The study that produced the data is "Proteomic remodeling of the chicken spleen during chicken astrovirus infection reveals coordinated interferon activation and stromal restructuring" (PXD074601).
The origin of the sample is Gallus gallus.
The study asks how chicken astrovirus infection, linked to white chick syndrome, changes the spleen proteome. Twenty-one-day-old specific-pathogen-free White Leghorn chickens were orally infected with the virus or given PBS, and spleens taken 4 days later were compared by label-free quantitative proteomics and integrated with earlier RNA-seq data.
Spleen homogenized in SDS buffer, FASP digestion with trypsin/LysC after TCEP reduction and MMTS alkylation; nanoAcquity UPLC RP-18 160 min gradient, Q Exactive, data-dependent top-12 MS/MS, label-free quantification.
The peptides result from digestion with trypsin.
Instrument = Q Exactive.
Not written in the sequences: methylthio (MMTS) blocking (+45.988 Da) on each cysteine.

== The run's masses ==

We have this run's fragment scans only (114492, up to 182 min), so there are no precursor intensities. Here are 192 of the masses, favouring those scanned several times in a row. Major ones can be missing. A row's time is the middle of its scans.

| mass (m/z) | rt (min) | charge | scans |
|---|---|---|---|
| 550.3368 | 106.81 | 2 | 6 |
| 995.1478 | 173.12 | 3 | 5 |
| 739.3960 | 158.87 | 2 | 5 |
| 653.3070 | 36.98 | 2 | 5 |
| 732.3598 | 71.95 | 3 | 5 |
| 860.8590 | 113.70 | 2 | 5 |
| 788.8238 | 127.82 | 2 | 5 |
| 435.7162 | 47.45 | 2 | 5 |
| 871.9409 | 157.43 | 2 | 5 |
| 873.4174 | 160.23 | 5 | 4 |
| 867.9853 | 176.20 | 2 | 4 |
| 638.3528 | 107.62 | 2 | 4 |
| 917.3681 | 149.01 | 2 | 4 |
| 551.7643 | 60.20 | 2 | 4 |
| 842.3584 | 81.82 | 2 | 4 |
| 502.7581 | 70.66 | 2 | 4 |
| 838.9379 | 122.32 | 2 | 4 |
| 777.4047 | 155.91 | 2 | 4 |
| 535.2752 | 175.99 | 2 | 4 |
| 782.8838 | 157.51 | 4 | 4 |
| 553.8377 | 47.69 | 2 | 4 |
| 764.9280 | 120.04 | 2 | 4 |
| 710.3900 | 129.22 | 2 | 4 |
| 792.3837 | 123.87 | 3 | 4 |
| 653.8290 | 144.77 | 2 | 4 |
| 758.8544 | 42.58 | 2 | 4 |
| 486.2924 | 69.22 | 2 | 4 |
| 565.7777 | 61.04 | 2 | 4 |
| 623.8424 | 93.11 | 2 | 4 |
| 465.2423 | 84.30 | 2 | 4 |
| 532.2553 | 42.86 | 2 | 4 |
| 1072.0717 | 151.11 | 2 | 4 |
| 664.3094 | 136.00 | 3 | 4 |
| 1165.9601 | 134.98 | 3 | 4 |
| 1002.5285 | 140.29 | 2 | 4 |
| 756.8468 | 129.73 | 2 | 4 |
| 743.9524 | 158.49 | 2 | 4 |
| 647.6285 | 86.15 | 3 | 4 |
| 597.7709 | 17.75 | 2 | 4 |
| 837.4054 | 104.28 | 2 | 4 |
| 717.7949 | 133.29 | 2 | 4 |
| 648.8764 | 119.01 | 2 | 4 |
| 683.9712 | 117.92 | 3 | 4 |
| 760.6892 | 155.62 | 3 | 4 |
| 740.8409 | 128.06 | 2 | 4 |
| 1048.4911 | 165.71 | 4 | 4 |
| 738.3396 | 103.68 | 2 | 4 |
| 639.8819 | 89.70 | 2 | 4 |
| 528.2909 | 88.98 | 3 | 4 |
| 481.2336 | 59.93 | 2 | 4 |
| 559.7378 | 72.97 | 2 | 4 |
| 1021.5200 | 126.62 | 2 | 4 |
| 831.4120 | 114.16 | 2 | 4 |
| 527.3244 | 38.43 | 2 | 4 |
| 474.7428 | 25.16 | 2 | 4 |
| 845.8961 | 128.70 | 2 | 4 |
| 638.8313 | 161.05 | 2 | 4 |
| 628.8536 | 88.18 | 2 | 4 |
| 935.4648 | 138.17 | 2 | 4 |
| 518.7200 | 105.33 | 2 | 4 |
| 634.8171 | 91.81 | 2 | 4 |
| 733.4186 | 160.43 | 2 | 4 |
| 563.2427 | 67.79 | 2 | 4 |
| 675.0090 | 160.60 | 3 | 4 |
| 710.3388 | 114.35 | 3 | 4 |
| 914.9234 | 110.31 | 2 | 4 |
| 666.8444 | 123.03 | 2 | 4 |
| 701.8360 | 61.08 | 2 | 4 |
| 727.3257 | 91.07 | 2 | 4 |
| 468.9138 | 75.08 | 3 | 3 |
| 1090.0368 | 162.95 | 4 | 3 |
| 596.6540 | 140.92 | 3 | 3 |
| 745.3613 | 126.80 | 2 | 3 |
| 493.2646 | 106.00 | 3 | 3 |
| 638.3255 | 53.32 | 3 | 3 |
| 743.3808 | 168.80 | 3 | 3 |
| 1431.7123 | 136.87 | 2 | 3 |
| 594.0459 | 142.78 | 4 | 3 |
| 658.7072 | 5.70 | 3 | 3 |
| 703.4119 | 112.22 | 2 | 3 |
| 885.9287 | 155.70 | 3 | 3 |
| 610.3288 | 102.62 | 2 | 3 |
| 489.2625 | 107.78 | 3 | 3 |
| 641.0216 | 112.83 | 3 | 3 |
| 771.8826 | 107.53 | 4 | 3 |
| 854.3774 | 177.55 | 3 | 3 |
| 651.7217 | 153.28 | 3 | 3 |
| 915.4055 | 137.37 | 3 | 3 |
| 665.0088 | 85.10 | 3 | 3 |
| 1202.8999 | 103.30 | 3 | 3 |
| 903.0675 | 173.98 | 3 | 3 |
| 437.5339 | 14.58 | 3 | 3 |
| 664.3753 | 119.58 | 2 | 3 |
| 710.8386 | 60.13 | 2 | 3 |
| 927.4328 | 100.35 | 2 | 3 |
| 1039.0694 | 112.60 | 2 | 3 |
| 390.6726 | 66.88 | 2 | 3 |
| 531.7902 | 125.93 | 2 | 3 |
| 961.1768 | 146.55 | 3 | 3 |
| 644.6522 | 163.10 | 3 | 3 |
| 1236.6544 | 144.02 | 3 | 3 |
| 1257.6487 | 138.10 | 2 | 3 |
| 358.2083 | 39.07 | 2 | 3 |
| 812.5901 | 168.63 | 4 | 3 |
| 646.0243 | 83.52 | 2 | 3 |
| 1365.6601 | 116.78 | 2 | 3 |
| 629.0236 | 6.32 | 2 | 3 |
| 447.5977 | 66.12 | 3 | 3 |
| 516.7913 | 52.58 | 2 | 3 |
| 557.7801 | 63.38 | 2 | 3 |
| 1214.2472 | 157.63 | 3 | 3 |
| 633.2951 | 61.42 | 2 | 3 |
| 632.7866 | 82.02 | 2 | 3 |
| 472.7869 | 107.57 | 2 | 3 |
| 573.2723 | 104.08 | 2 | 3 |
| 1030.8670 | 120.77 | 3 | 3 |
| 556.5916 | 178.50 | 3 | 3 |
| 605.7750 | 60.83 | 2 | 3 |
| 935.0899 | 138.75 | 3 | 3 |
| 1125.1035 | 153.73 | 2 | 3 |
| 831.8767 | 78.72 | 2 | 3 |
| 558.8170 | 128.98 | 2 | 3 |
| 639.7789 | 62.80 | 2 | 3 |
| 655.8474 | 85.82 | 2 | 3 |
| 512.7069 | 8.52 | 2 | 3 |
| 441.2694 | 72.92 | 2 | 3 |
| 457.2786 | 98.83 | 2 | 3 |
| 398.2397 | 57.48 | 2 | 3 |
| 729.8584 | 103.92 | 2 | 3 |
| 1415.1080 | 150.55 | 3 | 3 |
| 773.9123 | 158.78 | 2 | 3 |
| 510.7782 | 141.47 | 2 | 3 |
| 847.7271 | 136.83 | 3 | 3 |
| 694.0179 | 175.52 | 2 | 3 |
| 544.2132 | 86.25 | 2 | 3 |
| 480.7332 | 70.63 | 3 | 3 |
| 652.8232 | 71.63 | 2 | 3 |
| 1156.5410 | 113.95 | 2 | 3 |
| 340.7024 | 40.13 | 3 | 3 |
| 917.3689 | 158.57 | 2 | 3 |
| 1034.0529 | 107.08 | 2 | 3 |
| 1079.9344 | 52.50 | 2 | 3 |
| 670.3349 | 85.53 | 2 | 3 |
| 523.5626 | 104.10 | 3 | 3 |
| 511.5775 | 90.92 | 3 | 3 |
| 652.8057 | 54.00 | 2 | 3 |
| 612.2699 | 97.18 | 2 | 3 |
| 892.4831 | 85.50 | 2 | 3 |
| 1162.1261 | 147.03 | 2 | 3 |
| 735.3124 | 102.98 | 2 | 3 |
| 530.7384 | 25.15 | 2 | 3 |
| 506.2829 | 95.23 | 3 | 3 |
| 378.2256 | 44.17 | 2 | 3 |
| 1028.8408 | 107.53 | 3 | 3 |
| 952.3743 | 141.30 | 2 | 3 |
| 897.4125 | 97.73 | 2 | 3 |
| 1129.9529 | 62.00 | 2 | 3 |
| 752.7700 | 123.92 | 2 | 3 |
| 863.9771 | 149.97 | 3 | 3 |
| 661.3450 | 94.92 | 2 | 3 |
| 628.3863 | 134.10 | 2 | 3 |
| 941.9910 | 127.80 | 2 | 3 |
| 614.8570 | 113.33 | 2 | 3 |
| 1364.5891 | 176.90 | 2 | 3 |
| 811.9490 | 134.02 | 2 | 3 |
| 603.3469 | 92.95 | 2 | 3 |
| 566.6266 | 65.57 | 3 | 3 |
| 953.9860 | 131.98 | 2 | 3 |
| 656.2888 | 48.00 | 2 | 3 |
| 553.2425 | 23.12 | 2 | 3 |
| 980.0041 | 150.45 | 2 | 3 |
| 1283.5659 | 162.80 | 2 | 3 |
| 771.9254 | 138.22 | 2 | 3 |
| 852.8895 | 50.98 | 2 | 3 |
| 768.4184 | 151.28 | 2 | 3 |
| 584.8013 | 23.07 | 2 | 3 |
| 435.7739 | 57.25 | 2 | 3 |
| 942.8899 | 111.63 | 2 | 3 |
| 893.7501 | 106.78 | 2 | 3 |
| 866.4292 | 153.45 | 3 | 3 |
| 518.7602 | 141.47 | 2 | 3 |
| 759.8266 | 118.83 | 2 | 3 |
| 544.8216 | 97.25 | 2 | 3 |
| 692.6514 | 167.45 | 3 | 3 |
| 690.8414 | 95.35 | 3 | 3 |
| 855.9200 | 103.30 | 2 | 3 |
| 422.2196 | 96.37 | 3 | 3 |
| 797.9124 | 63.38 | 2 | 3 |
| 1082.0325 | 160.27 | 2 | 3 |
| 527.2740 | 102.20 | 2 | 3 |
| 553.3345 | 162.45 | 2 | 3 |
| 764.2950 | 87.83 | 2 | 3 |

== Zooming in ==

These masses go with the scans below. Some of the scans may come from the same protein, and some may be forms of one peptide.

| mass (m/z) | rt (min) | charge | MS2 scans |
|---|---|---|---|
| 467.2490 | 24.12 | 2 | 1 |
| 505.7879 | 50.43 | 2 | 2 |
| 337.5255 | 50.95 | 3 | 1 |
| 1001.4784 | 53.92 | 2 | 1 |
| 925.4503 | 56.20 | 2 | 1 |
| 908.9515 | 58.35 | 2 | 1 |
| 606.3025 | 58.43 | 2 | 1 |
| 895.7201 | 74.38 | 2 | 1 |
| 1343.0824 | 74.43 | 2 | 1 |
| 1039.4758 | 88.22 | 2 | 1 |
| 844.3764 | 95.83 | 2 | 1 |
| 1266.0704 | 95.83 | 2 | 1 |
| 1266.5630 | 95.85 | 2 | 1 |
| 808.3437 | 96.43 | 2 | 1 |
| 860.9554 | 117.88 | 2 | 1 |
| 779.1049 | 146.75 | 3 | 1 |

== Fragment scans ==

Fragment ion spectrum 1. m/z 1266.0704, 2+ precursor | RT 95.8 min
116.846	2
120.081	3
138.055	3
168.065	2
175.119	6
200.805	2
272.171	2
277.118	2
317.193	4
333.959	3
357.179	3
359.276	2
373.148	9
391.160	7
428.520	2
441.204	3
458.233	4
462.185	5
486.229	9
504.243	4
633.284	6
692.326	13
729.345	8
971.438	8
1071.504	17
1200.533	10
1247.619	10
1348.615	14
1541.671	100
Match: EFNLEENIPEDEPSSAGPEEAAR picked at isotope +1
Confidence: 90%
Competing matches: none in contention
From: SAM and SH3 domain containing 3 (SASH3, A0A8V0YIF3)
Explained peaks:
| m/z | ion |
|---|---|
| 1541.671 | y15 |
| 1071.504 | y11 |
| 373.148 | b3-H2O |
| 486.229 | b4-H2O |
| 729.345 | y7 |
| 971.438 | b8-H2O |
| 391.160 | b3 |
| 633.284 | b5 |
| 175.119 | y1 |
| 504.243 | b4 |
| 317.193 | y3 |
| 120.081 | imm F |
| 357.179 | int(NLE) |
| 277.118 | b2 |

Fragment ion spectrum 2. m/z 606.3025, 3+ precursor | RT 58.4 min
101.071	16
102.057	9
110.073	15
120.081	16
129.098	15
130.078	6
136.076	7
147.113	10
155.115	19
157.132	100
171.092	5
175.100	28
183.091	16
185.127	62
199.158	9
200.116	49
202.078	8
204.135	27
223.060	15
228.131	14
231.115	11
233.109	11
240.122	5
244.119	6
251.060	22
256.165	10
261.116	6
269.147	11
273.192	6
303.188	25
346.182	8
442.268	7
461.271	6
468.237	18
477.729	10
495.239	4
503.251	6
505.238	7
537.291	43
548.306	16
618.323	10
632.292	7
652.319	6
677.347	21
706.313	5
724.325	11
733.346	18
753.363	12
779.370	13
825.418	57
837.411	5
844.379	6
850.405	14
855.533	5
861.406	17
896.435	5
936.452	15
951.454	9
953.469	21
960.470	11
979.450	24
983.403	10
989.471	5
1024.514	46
Match: ETHLNELNITDPQHR
Confidence: 90%
Competing matches: none in contention
From: SAM and SH3 domain containing 3 (SASH3, A0A8V0YIF3)
Explained peaks:
| m/z | ion |
|---|---|
| 537.291 | y4 |
| 101.071 | imm Q |
| 110.073 | imm H |
| 753.363 | y6 |
| 269.147 | y4++ |
| 724.325 | b6 |
| 102.057 | a1 |
| 951.454 | b8 |
| 632.292 | b11-NH3++ |
| 652.319 | y5 |
| 706.313 | b6-H2O |
| 837.411 | b7 |
Probable second peptide in the scan: TCVQDLSDQR [z=2] - y4 505.238, y5 618.323, y6 733.346, y7 861.406, y8 960.470

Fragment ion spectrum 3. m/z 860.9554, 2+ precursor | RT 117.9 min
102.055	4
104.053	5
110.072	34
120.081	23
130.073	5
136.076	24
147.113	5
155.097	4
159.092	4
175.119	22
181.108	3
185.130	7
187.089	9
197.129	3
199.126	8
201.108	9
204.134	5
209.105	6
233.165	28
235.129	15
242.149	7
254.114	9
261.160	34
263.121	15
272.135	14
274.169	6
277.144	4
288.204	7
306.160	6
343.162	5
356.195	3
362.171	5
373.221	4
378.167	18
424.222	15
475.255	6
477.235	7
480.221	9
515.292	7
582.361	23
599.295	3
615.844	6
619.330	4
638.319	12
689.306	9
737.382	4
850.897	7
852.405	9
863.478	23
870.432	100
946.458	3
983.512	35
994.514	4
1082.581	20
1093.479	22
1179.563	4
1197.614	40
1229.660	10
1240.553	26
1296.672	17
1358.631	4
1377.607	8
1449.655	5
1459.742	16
Match: FIYVDVIPEEAAPTR picked at isotope +1
Confidence: 99%
Competing matches: none in contention
From: SAM and SH3 domain containing 3 (SASH3, A0A8V0YIF3)
Explained peaks:
| m/z | ion |
|---|---|
| 870.432 | y8 |
| 1197.614 | y11 |
| 983.512 | y9 |
| 261.160 | b2 |
| 233.165 | a2 |
| 136.076 | imm Y |
| 120.081 | imm F |
| 175.119 | y1 |
| 1082.581 | y10 |
| 378.167 | int(YVD) |
| 1296.672 | y12 |
| 1459.742 | y13 |
| 424.222 | b3 |
| 638.319 | b5 |
| 515.292 | y5 |
| 477.235 | int(YVDV) |
| 102.055 | imm E |
| 373.221 | y3 |
| 737.382 | b6 |
| 356.195 | y3-NH3 |

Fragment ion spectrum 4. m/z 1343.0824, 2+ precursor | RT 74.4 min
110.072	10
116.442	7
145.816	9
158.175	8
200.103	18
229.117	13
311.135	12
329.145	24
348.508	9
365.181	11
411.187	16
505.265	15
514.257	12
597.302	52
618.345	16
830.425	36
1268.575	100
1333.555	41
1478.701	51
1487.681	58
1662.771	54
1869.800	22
Match: QAEVEEEGCPSPLPSAGTEEPSHEK picked at isotope +2
Confidence: 90%
Competing matches: none in contention
From: SAM and SH3 domain containing 3 (SASH3, A0A8V0YIF3)
Explained peaks:
| m/z | ion |
|---|---|
| 1268.575 | y12 |
| 1662.771 | y16 |
| 597.302 | y5 |
| 1478.701 | y14 |
| 1333.555 | prec-NH3++ |
| 329.145 | b3 |
| 200.103 | b2 |
| 411.187 | b4-NH3 |
| 229.117 | int(EV) |
| 311.135 | b3-H2O |
| 110.072 | imm H |

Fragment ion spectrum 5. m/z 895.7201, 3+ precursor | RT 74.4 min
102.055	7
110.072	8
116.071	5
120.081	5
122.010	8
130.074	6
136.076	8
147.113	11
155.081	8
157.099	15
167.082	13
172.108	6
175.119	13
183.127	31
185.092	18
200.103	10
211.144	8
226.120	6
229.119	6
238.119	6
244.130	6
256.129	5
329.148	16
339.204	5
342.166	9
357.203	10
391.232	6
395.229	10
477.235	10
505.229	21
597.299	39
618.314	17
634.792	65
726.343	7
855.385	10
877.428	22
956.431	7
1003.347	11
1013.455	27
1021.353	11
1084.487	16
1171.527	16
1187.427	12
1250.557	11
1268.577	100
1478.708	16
Match: QAEVEEEGCPSPLPSAGTEEPSHEK picked at isotope +2
Confidence: 99%
Competing matches: none in contention
From: SAM and SH3 domain containing 3 (SASH3, A0A8V0YIF3)
Explained peaks:
| m/z | ion |
|---|---|
| 1268.577 | y12 |
| 634.792 | y12++ |
| 597.299 | y5 |
| 1013.455 | y9 |
| 185.092 | int(PS) |
| 1478.708 | y14 |
| 1084.487 | y10 |
| 1171.527 | y11 |
| 329.148 | b3 |
| 157.099 | int(PS-CO) |
| 167.082 | int(PS-H2O) |
| 1187.427 | b11-H2O |
| 147.113 | y1 |
| 1021.353 | b9 |
| 1003.347 | b9-H2O |
| 1250.557 | y12-H2O |
| 395.229 | int(PSPL) |
| 200.103 | b2 |
| 855.385 | y7 |
| 110.072 | imm H |
| 211.144 | int(PL) |
| 726.343 | y6 |
| 956.431 | y8 |
| 102.055 | imm E |
| 229.119 | int(EV) |
| 172.108 | a2 |
| 238.119 | int(PSA-H2O) |
| 256.129 | int(PSA) |

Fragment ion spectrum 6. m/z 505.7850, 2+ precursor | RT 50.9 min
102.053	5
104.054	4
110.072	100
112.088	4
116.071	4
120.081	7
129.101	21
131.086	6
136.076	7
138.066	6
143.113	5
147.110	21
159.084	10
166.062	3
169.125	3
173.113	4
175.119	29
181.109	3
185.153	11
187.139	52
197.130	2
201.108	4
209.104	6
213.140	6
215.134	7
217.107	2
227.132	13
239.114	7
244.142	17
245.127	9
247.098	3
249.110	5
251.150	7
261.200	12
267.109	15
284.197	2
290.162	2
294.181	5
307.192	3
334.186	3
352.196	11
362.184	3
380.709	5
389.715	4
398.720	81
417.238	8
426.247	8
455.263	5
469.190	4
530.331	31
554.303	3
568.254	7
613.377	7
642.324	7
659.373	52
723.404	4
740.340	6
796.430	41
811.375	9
Match: TLHELLER
Confidence: 99%
Competing matches: none in contention
From: SAM and SH3 domain containing 3 (SASH3, A0A8V0YIF3)
Explained peaks:
| m/z | ion |
|---|---|
| 110.072 | imm H |
| 398.720 | y6++ |
| 659.373 | y5 |
| 796.430 | y6 |
| 530.331 | y4 |
| 175.119 | y1 |
| 267.109 | int(HE) |
| 352.196 | b3 |
| 239.114 | int(HE-CO) |
| 251.150 | int(LH) |
| 455.263 | y7++ |
| 112.088 | imm R-NH3 |
| 389.715 | y6-H2O++ |
| 334.186 | b3-H2O |
| 197.130 | b2-H2O |

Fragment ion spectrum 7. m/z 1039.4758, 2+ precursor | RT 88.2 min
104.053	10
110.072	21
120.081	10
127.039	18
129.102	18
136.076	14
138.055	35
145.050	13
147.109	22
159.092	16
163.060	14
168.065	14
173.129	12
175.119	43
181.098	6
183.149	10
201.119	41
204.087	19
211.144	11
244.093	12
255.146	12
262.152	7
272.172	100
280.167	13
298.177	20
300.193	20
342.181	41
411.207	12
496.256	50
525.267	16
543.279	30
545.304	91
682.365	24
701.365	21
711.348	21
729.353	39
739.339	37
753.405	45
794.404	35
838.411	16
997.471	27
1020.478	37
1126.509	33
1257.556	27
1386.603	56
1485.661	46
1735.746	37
Match: MPLSYVEMEEDAHPSVSR picked at isotope +1
Confidence: 99%
Competing matches: none in contention
From: SAM and SH3 domain containing 3 (SASH3, A0A8V0YIF3)
Explained peaks:
| m/z | ion |
|---|---|
| 545.304 | y5 |
| 1386.603 | y12 |
| 1485.661 | y13 |
| 753.405 | y7 |
| 175.119 | y1 |
| 342.181 | b3 |
| 1735.746 | y15 |
| 1126.509 | y10 |
| 997.471 | y9 |
| 1257.556 | y11 |
| 682.365 | y6 |
| 110.072 | imm H |
| 298.177 | int(PLS) |
| 136.076 | imm Y |
| 280.167 | int(PLS-H2O) |
| 411.207 | b4-H2O |
| 211.144 | int(PL) |
| 104.053 | imm M |
| 183.149 | int(PL-CO) |
| 262.152 | y2 |

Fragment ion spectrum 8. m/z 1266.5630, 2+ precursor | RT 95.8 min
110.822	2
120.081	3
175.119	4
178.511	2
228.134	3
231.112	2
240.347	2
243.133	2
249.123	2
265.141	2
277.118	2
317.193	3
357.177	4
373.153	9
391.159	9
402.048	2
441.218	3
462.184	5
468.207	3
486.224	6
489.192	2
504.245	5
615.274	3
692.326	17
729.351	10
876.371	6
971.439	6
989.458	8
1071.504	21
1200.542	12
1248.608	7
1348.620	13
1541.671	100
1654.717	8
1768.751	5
Match: EFNLEENIPEDEPSSAGPEEAAR picked at isotope +2
Confidence: 90%
Competing matches: none in contention
From: SAM and SH3 domain containing 3 (SASH3, A0A8V0YIF3)
Explained peaks:
| m/z | ion |
|---|---|
| 1541.671 | y15 |
| 1071.504 | y11 |
| 1200.542 | y12 |
| 729.351 | y7 |
| 391.159 | b3 |
| 373.153 | b3-H2O |
| 989.458 | b8 |
| 971.439 | b8-H2O |
| 876.371 | b7 |
| 504.245 | b4 |
| 175.119 | y1 |
| 357.177 | int(NLE) |
| 615.274 | b5-H2O |
| 120.081 | imm F |
| 317.193 | y3 |
| 228.134 | int(NL) |
| 243.133 | int(LE) |
| 277.118 | b2 |
| 249.123 | a2 |

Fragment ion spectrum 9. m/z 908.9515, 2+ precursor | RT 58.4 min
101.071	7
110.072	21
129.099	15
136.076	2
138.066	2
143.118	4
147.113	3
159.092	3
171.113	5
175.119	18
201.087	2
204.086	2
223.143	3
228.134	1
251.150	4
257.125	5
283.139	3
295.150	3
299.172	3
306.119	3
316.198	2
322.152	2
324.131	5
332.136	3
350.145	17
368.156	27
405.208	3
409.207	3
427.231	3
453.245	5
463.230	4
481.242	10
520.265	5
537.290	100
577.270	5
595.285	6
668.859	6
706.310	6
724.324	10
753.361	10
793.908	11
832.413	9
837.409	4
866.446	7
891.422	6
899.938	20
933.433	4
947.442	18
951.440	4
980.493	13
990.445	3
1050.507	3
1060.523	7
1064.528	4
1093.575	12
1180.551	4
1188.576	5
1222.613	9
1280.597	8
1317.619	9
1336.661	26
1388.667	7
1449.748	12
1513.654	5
Same neutral mass as scan 2, in a different charge state and at about the same time. Recurring here: that scan's b6, b7, b8, y4 and y6.
Match: ETHLNELNITDPQHR
Confidence: 99%
Competing matches: none in contention
From: SAM and SH3 domain containing 3 (SASH3, A0A8V0YIF3)
Explained peaks:
| m/z | ion |
|---|---|
| 537.290 | y4 |
| 368.156 | b3 |
| 1336.661 | y11 |
| 110.072 | imm H |
| 899.938 | prec-H2O++ |
| 175.119 | y1 |
| 350.145 | b3-H2O |
| 980.493 | y8 |
| 1449.748 | y12 |
| 1093.575 | y9 |
| 793.908 | y13++ |
| 481.242 | b4 |
| 753.361 | y6 |
| 724.324 | b6 |
| 1222.613 | y10 |
| 1280.597 | b11 |
| 866.446 | y7 |
| 101.071 | imm Q |
| 595.285 | b5 |
| 706.310 | b6-H2O |
| 577.270 | b5-H2O |
| 453.245 | a4 |
| 520.265 | y4-NH3 |
| 463.230 | b4-H2O |
| 951.440 | b8 |
| 1064.528 | b9 |
| 837.409 | b7 |
| 251.150 | int(HL) |
| 933.433 | b8-H2O |
| 295.150 | y2-NH3 |
| 228.134 | int(LN) |

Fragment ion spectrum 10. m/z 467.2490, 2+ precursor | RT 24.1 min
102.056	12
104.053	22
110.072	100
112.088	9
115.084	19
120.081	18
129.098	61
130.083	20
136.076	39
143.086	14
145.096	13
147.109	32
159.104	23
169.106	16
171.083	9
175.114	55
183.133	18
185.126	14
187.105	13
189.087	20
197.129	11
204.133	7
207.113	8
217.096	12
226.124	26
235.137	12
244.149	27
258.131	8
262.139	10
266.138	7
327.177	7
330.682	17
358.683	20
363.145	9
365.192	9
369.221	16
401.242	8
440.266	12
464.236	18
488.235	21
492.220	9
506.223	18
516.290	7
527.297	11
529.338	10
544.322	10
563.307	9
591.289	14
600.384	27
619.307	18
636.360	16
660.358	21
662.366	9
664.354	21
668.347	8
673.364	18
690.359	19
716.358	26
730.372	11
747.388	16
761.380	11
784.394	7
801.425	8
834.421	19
Match: VSSPVTSEK
Confidence: 90%
Competing matches: none in contention
From: SAM and SH3 domain containing 3 (SASH3, A0A8V0YIF3)
Explained peaks:
| m/z | ion |
|---|---|
| 660.358 | y6 |
| 834.421 | y8 |
| 464.236 | y4 |
| 330.682 | y6++ |
| 747.388 | y7 |
| 187.105 | b2 |
| 102.056 | imm E |
| 365.192 | y7-H2O++ |
| 563.307 | y5 |

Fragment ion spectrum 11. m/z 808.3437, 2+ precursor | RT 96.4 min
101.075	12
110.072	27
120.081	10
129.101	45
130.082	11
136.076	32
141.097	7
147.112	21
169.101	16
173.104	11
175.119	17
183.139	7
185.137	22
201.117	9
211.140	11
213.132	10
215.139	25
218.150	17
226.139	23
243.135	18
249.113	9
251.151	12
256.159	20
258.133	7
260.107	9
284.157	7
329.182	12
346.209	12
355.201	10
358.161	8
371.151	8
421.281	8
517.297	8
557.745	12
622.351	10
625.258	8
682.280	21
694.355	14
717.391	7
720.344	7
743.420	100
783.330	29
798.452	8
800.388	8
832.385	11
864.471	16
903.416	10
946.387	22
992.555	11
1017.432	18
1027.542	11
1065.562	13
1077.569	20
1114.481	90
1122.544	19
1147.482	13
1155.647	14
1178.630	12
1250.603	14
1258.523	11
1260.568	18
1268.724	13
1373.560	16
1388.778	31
Match: LEDGSPAYTGPFCGR
Confidence: 99%
Competing matches: none in contention
From: SAM and SH3 domain containing 3 (SASH3, A0A8V0YIF3)
Explained peaks:
| m/z | ion |
|---|---|
| 1114.481 | y10 |
| 136.076 | imm Y |
| 783.330 | y7 |
| 215.139 | a2 |
| 946.387 | y8 |
| 682.280 | y6 |
| 1017.432 | y9 |
| 243.135 | b2 |
| 175.119 | y1 |
| 1373.560 | y13 |
| 557.745 | y10++ |
| 1258.523 | y12 |
| 120.081 | imm F |
| 358.161 | b3 |
| 625.258 | y5 |

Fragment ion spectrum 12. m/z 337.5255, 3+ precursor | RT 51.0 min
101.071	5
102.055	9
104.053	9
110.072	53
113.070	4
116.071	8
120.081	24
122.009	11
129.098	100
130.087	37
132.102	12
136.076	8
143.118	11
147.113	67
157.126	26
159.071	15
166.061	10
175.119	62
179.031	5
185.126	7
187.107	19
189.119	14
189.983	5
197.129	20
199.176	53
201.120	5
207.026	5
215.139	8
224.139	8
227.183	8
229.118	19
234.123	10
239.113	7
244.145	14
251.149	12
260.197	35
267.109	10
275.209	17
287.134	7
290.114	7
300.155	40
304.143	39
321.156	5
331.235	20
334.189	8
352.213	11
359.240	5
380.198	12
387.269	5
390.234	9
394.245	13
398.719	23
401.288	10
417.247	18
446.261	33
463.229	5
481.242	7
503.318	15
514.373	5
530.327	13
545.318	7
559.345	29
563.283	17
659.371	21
Same neutral mass as scan 6, at another charge and at about the same time. Shared peaks include scan 6's y1, y4, y5 and y6++.
Match: TLHELLER
Confidence: 99%
Competing matches: none in contention
From: SAM and SH3 domain containing 3 (SASH3, A0A8V0YIF3)
Explained peaks:
| m/z | ion |
|---|---|
| 175.119 | y1 |
| 110.072 | imm H |
| 446.261 | y7-H2O++ |
| 398.719 | y6++ |
| 659.371 | y5 |
| 197.129 | b2-H2O |
| 417.247 | y3 |
| 530.327 | y4 |
| 102.055 | imm E |
| 334.189 | b3-H2O |
| 215.139 | b2 |
| 481.242 | b4 |
| 287.134 | y2-NH3 |
| 463.229 | b4-H2O |

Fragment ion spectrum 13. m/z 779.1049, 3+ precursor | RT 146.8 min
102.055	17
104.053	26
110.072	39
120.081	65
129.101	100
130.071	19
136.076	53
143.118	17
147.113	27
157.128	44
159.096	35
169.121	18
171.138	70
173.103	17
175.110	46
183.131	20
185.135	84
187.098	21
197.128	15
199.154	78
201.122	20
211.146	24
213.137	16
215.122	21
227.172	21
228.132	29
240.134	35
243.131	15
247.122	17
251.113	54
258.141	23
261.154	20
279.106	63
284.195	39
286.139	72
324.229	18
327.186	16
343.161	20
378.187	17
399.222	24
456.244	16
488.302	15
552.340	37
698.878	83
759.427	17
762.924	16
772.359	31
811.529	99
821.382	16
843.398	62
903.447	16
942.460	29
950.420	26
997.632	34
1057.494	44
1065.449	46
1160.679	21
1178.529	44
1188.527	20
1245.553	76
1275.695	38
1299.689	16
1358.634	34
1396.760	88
Match: GDIIGIIEKPPVGTWTGLLNNK
Confidence: 90%
Competing matches: none in contention
From: SAM and SH3 domain containing 3 (SASH3, A0A8V0YIF3)
Explained peaks:
| m/z | ion |
|---|---|
| 129.101 | y1-H2O |
| 1396.760 | y13 |
| 698.878 | y13++ |
| 286.139 | b3 |
| 147.113 | y1 |
| 399.222 | b4 |
| 258.141 | a3 |
| 261.154 | y2 |
| 102.055 | imm E |
| 759.427 | y7 |
| 762.924 | y14++ |
| 1299.689 | y12 |
| 456.244 | b5 |

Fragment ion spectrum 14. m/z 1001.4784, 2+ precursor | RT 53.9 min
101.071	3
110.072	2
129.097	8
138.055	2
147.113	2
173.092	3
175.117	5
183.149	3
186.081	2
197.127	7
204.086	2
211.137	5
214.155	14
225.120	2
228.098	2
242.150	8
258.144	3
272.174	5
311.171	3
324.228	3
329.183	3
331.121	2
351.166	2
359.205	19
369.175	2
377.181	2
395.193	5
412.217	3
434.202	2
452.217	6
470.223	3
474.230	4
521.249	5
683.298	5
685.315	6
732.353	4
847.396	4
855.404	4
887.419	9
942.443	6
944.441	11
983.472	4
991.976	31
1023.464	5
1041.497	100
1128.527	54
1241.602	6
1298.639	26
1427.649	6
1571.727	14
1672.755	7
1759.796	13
Match: QLSTGSEGLSPGPTSQDSPR picked at isotope +1
Confidence: 99%
Competing matches: none in contention
From: SAM and SH3 domain containing 3 (SASH3, A0A8V0YIF3)
Explained peaks:
| m/z | ion |
|---|---|
| 1041.497 | y10 |
| 1128.527 | y11 |
| 991.976 | prec-H2O++ |
| 1298.639 | y13 |
| 359.205 | y3 |
| 1571.727 | y16 |
| 214.155 | a2 |
| 1759.796 | y18 |
| 944.441 | y9 |
| 887.419 | y8 |
| 242.150 | b2 |
| 1672.755 | y17 |
| 942.443 | b10-H2O |
| 1241.602 | y12 |
| 1427.649 | y14 |
| 685.315 | b7-H2O |
| 272.174 | y2 |
| 521.249 | y10++ |
| 175.117 | y1 |
| 855.404 | b9-H2O |
| 474.230 | y4 |
| 311.171 | b3-H2O |
| 329.183 | b3 |
| 470.223 | b5-NH3 |
| 258.144 | int(GLS) |
| 412.217 | b4-H2O |
| 101.071 | a1 |
| 225.120 | b2-NH3 |

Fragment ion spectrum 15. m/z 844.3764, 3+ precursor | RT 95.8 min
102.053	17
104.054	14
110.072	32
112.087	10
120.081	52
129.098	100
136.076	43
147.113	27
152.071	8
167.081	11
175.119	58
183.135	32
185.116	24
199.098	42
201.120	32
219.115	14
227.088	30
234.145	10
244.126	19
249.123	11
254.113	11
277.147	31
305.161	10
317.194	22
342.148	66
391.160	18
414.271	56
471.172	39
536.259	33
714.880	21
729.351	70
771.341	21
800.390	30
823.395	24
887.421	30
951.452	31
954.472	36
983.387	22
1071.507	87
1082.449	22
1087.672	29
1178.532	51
Match: EFNLEENIPEDEPSSAGPEEAAR picked at isotope +1
Confidence: 55%
Competing matches: EFNLEEN[+0.9840]IPEDEPSSAGPEEAAR (30%)
From: SAM and SH3 domain containing 3 (SASH3, A0A8V0YIF3)
Explained peaks (best match):
| m/z | ion |
|---|---|
| 1071.507 | y11 |
| 729.351 | y7 |
| 175.119 | y1 |
| 120.081 | imm F |
| 471.172 | int(PEDE) |
| 536.259 | y11++ |
| 800.390 | y8 |
| 887.421 | y9 |
| 317.194 | y3 |
| 771.341 | y15++ |
| 391.160 | b3 |
| 102.053 | a1 |
| 249.123 | a2 |
| 112.087 | imm R-NH3 |

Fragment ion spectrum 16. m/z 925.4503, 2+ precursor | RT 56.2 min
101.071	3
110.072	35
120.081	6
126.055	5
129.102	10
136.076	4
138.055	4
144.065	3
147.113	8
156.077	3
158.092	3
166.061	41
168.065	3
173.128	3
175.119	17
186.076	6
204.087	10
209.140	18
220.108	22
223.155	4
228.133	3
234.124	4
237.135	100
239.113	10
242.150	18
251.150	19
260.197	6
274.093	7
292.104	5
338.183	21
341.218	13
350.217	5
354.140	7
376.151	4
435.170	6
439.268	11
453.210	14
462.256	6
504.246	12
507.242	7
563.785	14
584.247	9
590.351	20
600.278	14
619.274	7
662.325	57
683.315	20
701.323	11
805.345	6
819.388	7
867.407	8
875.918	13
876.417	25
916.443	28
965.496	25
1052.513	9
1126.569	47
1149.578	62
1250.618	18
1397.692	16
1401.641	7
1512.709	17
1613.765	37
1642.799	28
Match: VHTDFTPSPYDKDSLK
Confidence: 99%
Competing matches: none in contention
From: SAM and SH3 domain containing 3 (SASH3, A0A8V0YIF3)
Explained peaks:
| m/z | ion |
|---|---|
| 237.135 | b2 |
| 1149.578 | y10 |
| 1613.765 | y14 |
| 110.072 | imm H |
| 916.443 | prec-H2O++ |
| 965.496 | y8 |
| 876.417 | y15++ M+1 |
| 338.183 | b3 |
| 683.315 | b6-H2O |
| 590.351 | y5 |
| 209.140 | a2 |
| 1250.618 | y11 |
| 1512.709 | y13 |
| 1397.692 | y12 |
| 453.210 | b4 |
| 600.278 | b5 |
| 875.918 | y15++ |
| 504.246 | int(PYDK) |
| 701.323 | b6 |
| 129.102 | y1-H2O |
| 239.113 | int(HT) |
| 147.113 | y1 |
| 867.407 | b8-H2O |
| 619.274 | int(PYDKD) |
| 354.140 | int(HTD) |
| 462.256 | y4 |
| 120.081 | imm F |
| 260.197 | y2 |
| 136.076 | imm Y |
| 376.151 | int(PYD) |

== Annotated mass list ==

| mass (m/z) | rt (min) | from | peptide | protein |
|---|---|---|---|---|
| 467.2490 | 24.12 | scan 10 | VSSPVTSEK | SASH3 |
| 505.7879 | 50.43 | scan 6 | TLHELLER | SASH3 |
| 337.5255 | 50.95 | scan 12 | TLHELLER | SASH3 |
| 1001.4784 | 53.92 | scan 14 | QLSTGSEGLSPGPTSQDSPR picked at isotope +1 | SASH3 |
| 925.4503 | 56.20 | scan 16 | VHTDFTPSPYDKDSLK | SASH3 |
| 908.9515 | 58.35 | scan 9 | ETHLNELNITDPQHR | SASH3 |
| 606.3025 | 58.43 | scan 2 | ETHLNELNITDPQHR | SASH3 |
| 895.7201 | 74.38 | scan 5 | QAEVEEEGCPSPLPSAGTEEPSHEK picked at isotope +2 | SASH3 |
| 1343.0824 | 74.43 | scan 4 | QAEVEEEGCPSPLPSAGTEEPSHEK picked at isotope +2 | SASH3 |
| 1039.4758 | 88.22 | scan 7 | MPLSYVEMEEDAHPSVSR picked at isotope +1 | SASH3 |
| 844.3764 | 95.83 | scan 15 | EFNLEENIPEDEPSSAGPEEAAR picked at isotope +1 (uncertain) | SASH3 |
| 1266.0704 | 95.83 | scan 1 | EFNLEENIPEDEPSSAGPEEAAR picked at isotope +1 | SASH3 |
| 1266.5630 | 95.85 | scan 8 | EFNLEENIPEDEPSSAGPEEAAR picked at isotope +2 | SASH3 |
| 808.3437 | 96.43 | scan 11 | LEDGSPAYTGPFCGR | SASH3 |
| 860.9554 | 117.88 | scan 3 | FIYVDVIPEEAAPTR picked at isotope +1 | SASH3 |
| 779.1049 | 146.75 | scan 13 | GDIIGIIEKPPVGTWTGLLNNK | SASH3 |

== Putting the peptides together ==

- Scans 1, 2, 3, 4, 5, 6, 7, 8, 9, 10, 11, 12, 13, 14, 15 and 16: 11 peptides of SAM and SH3 domain containing 3 (SASH3, A0A8V0YIF3). These scans cover residues 35-66, 103-180, 183-198, 202-223, 229-243, 258-265 and 314-328 of its 404 residues.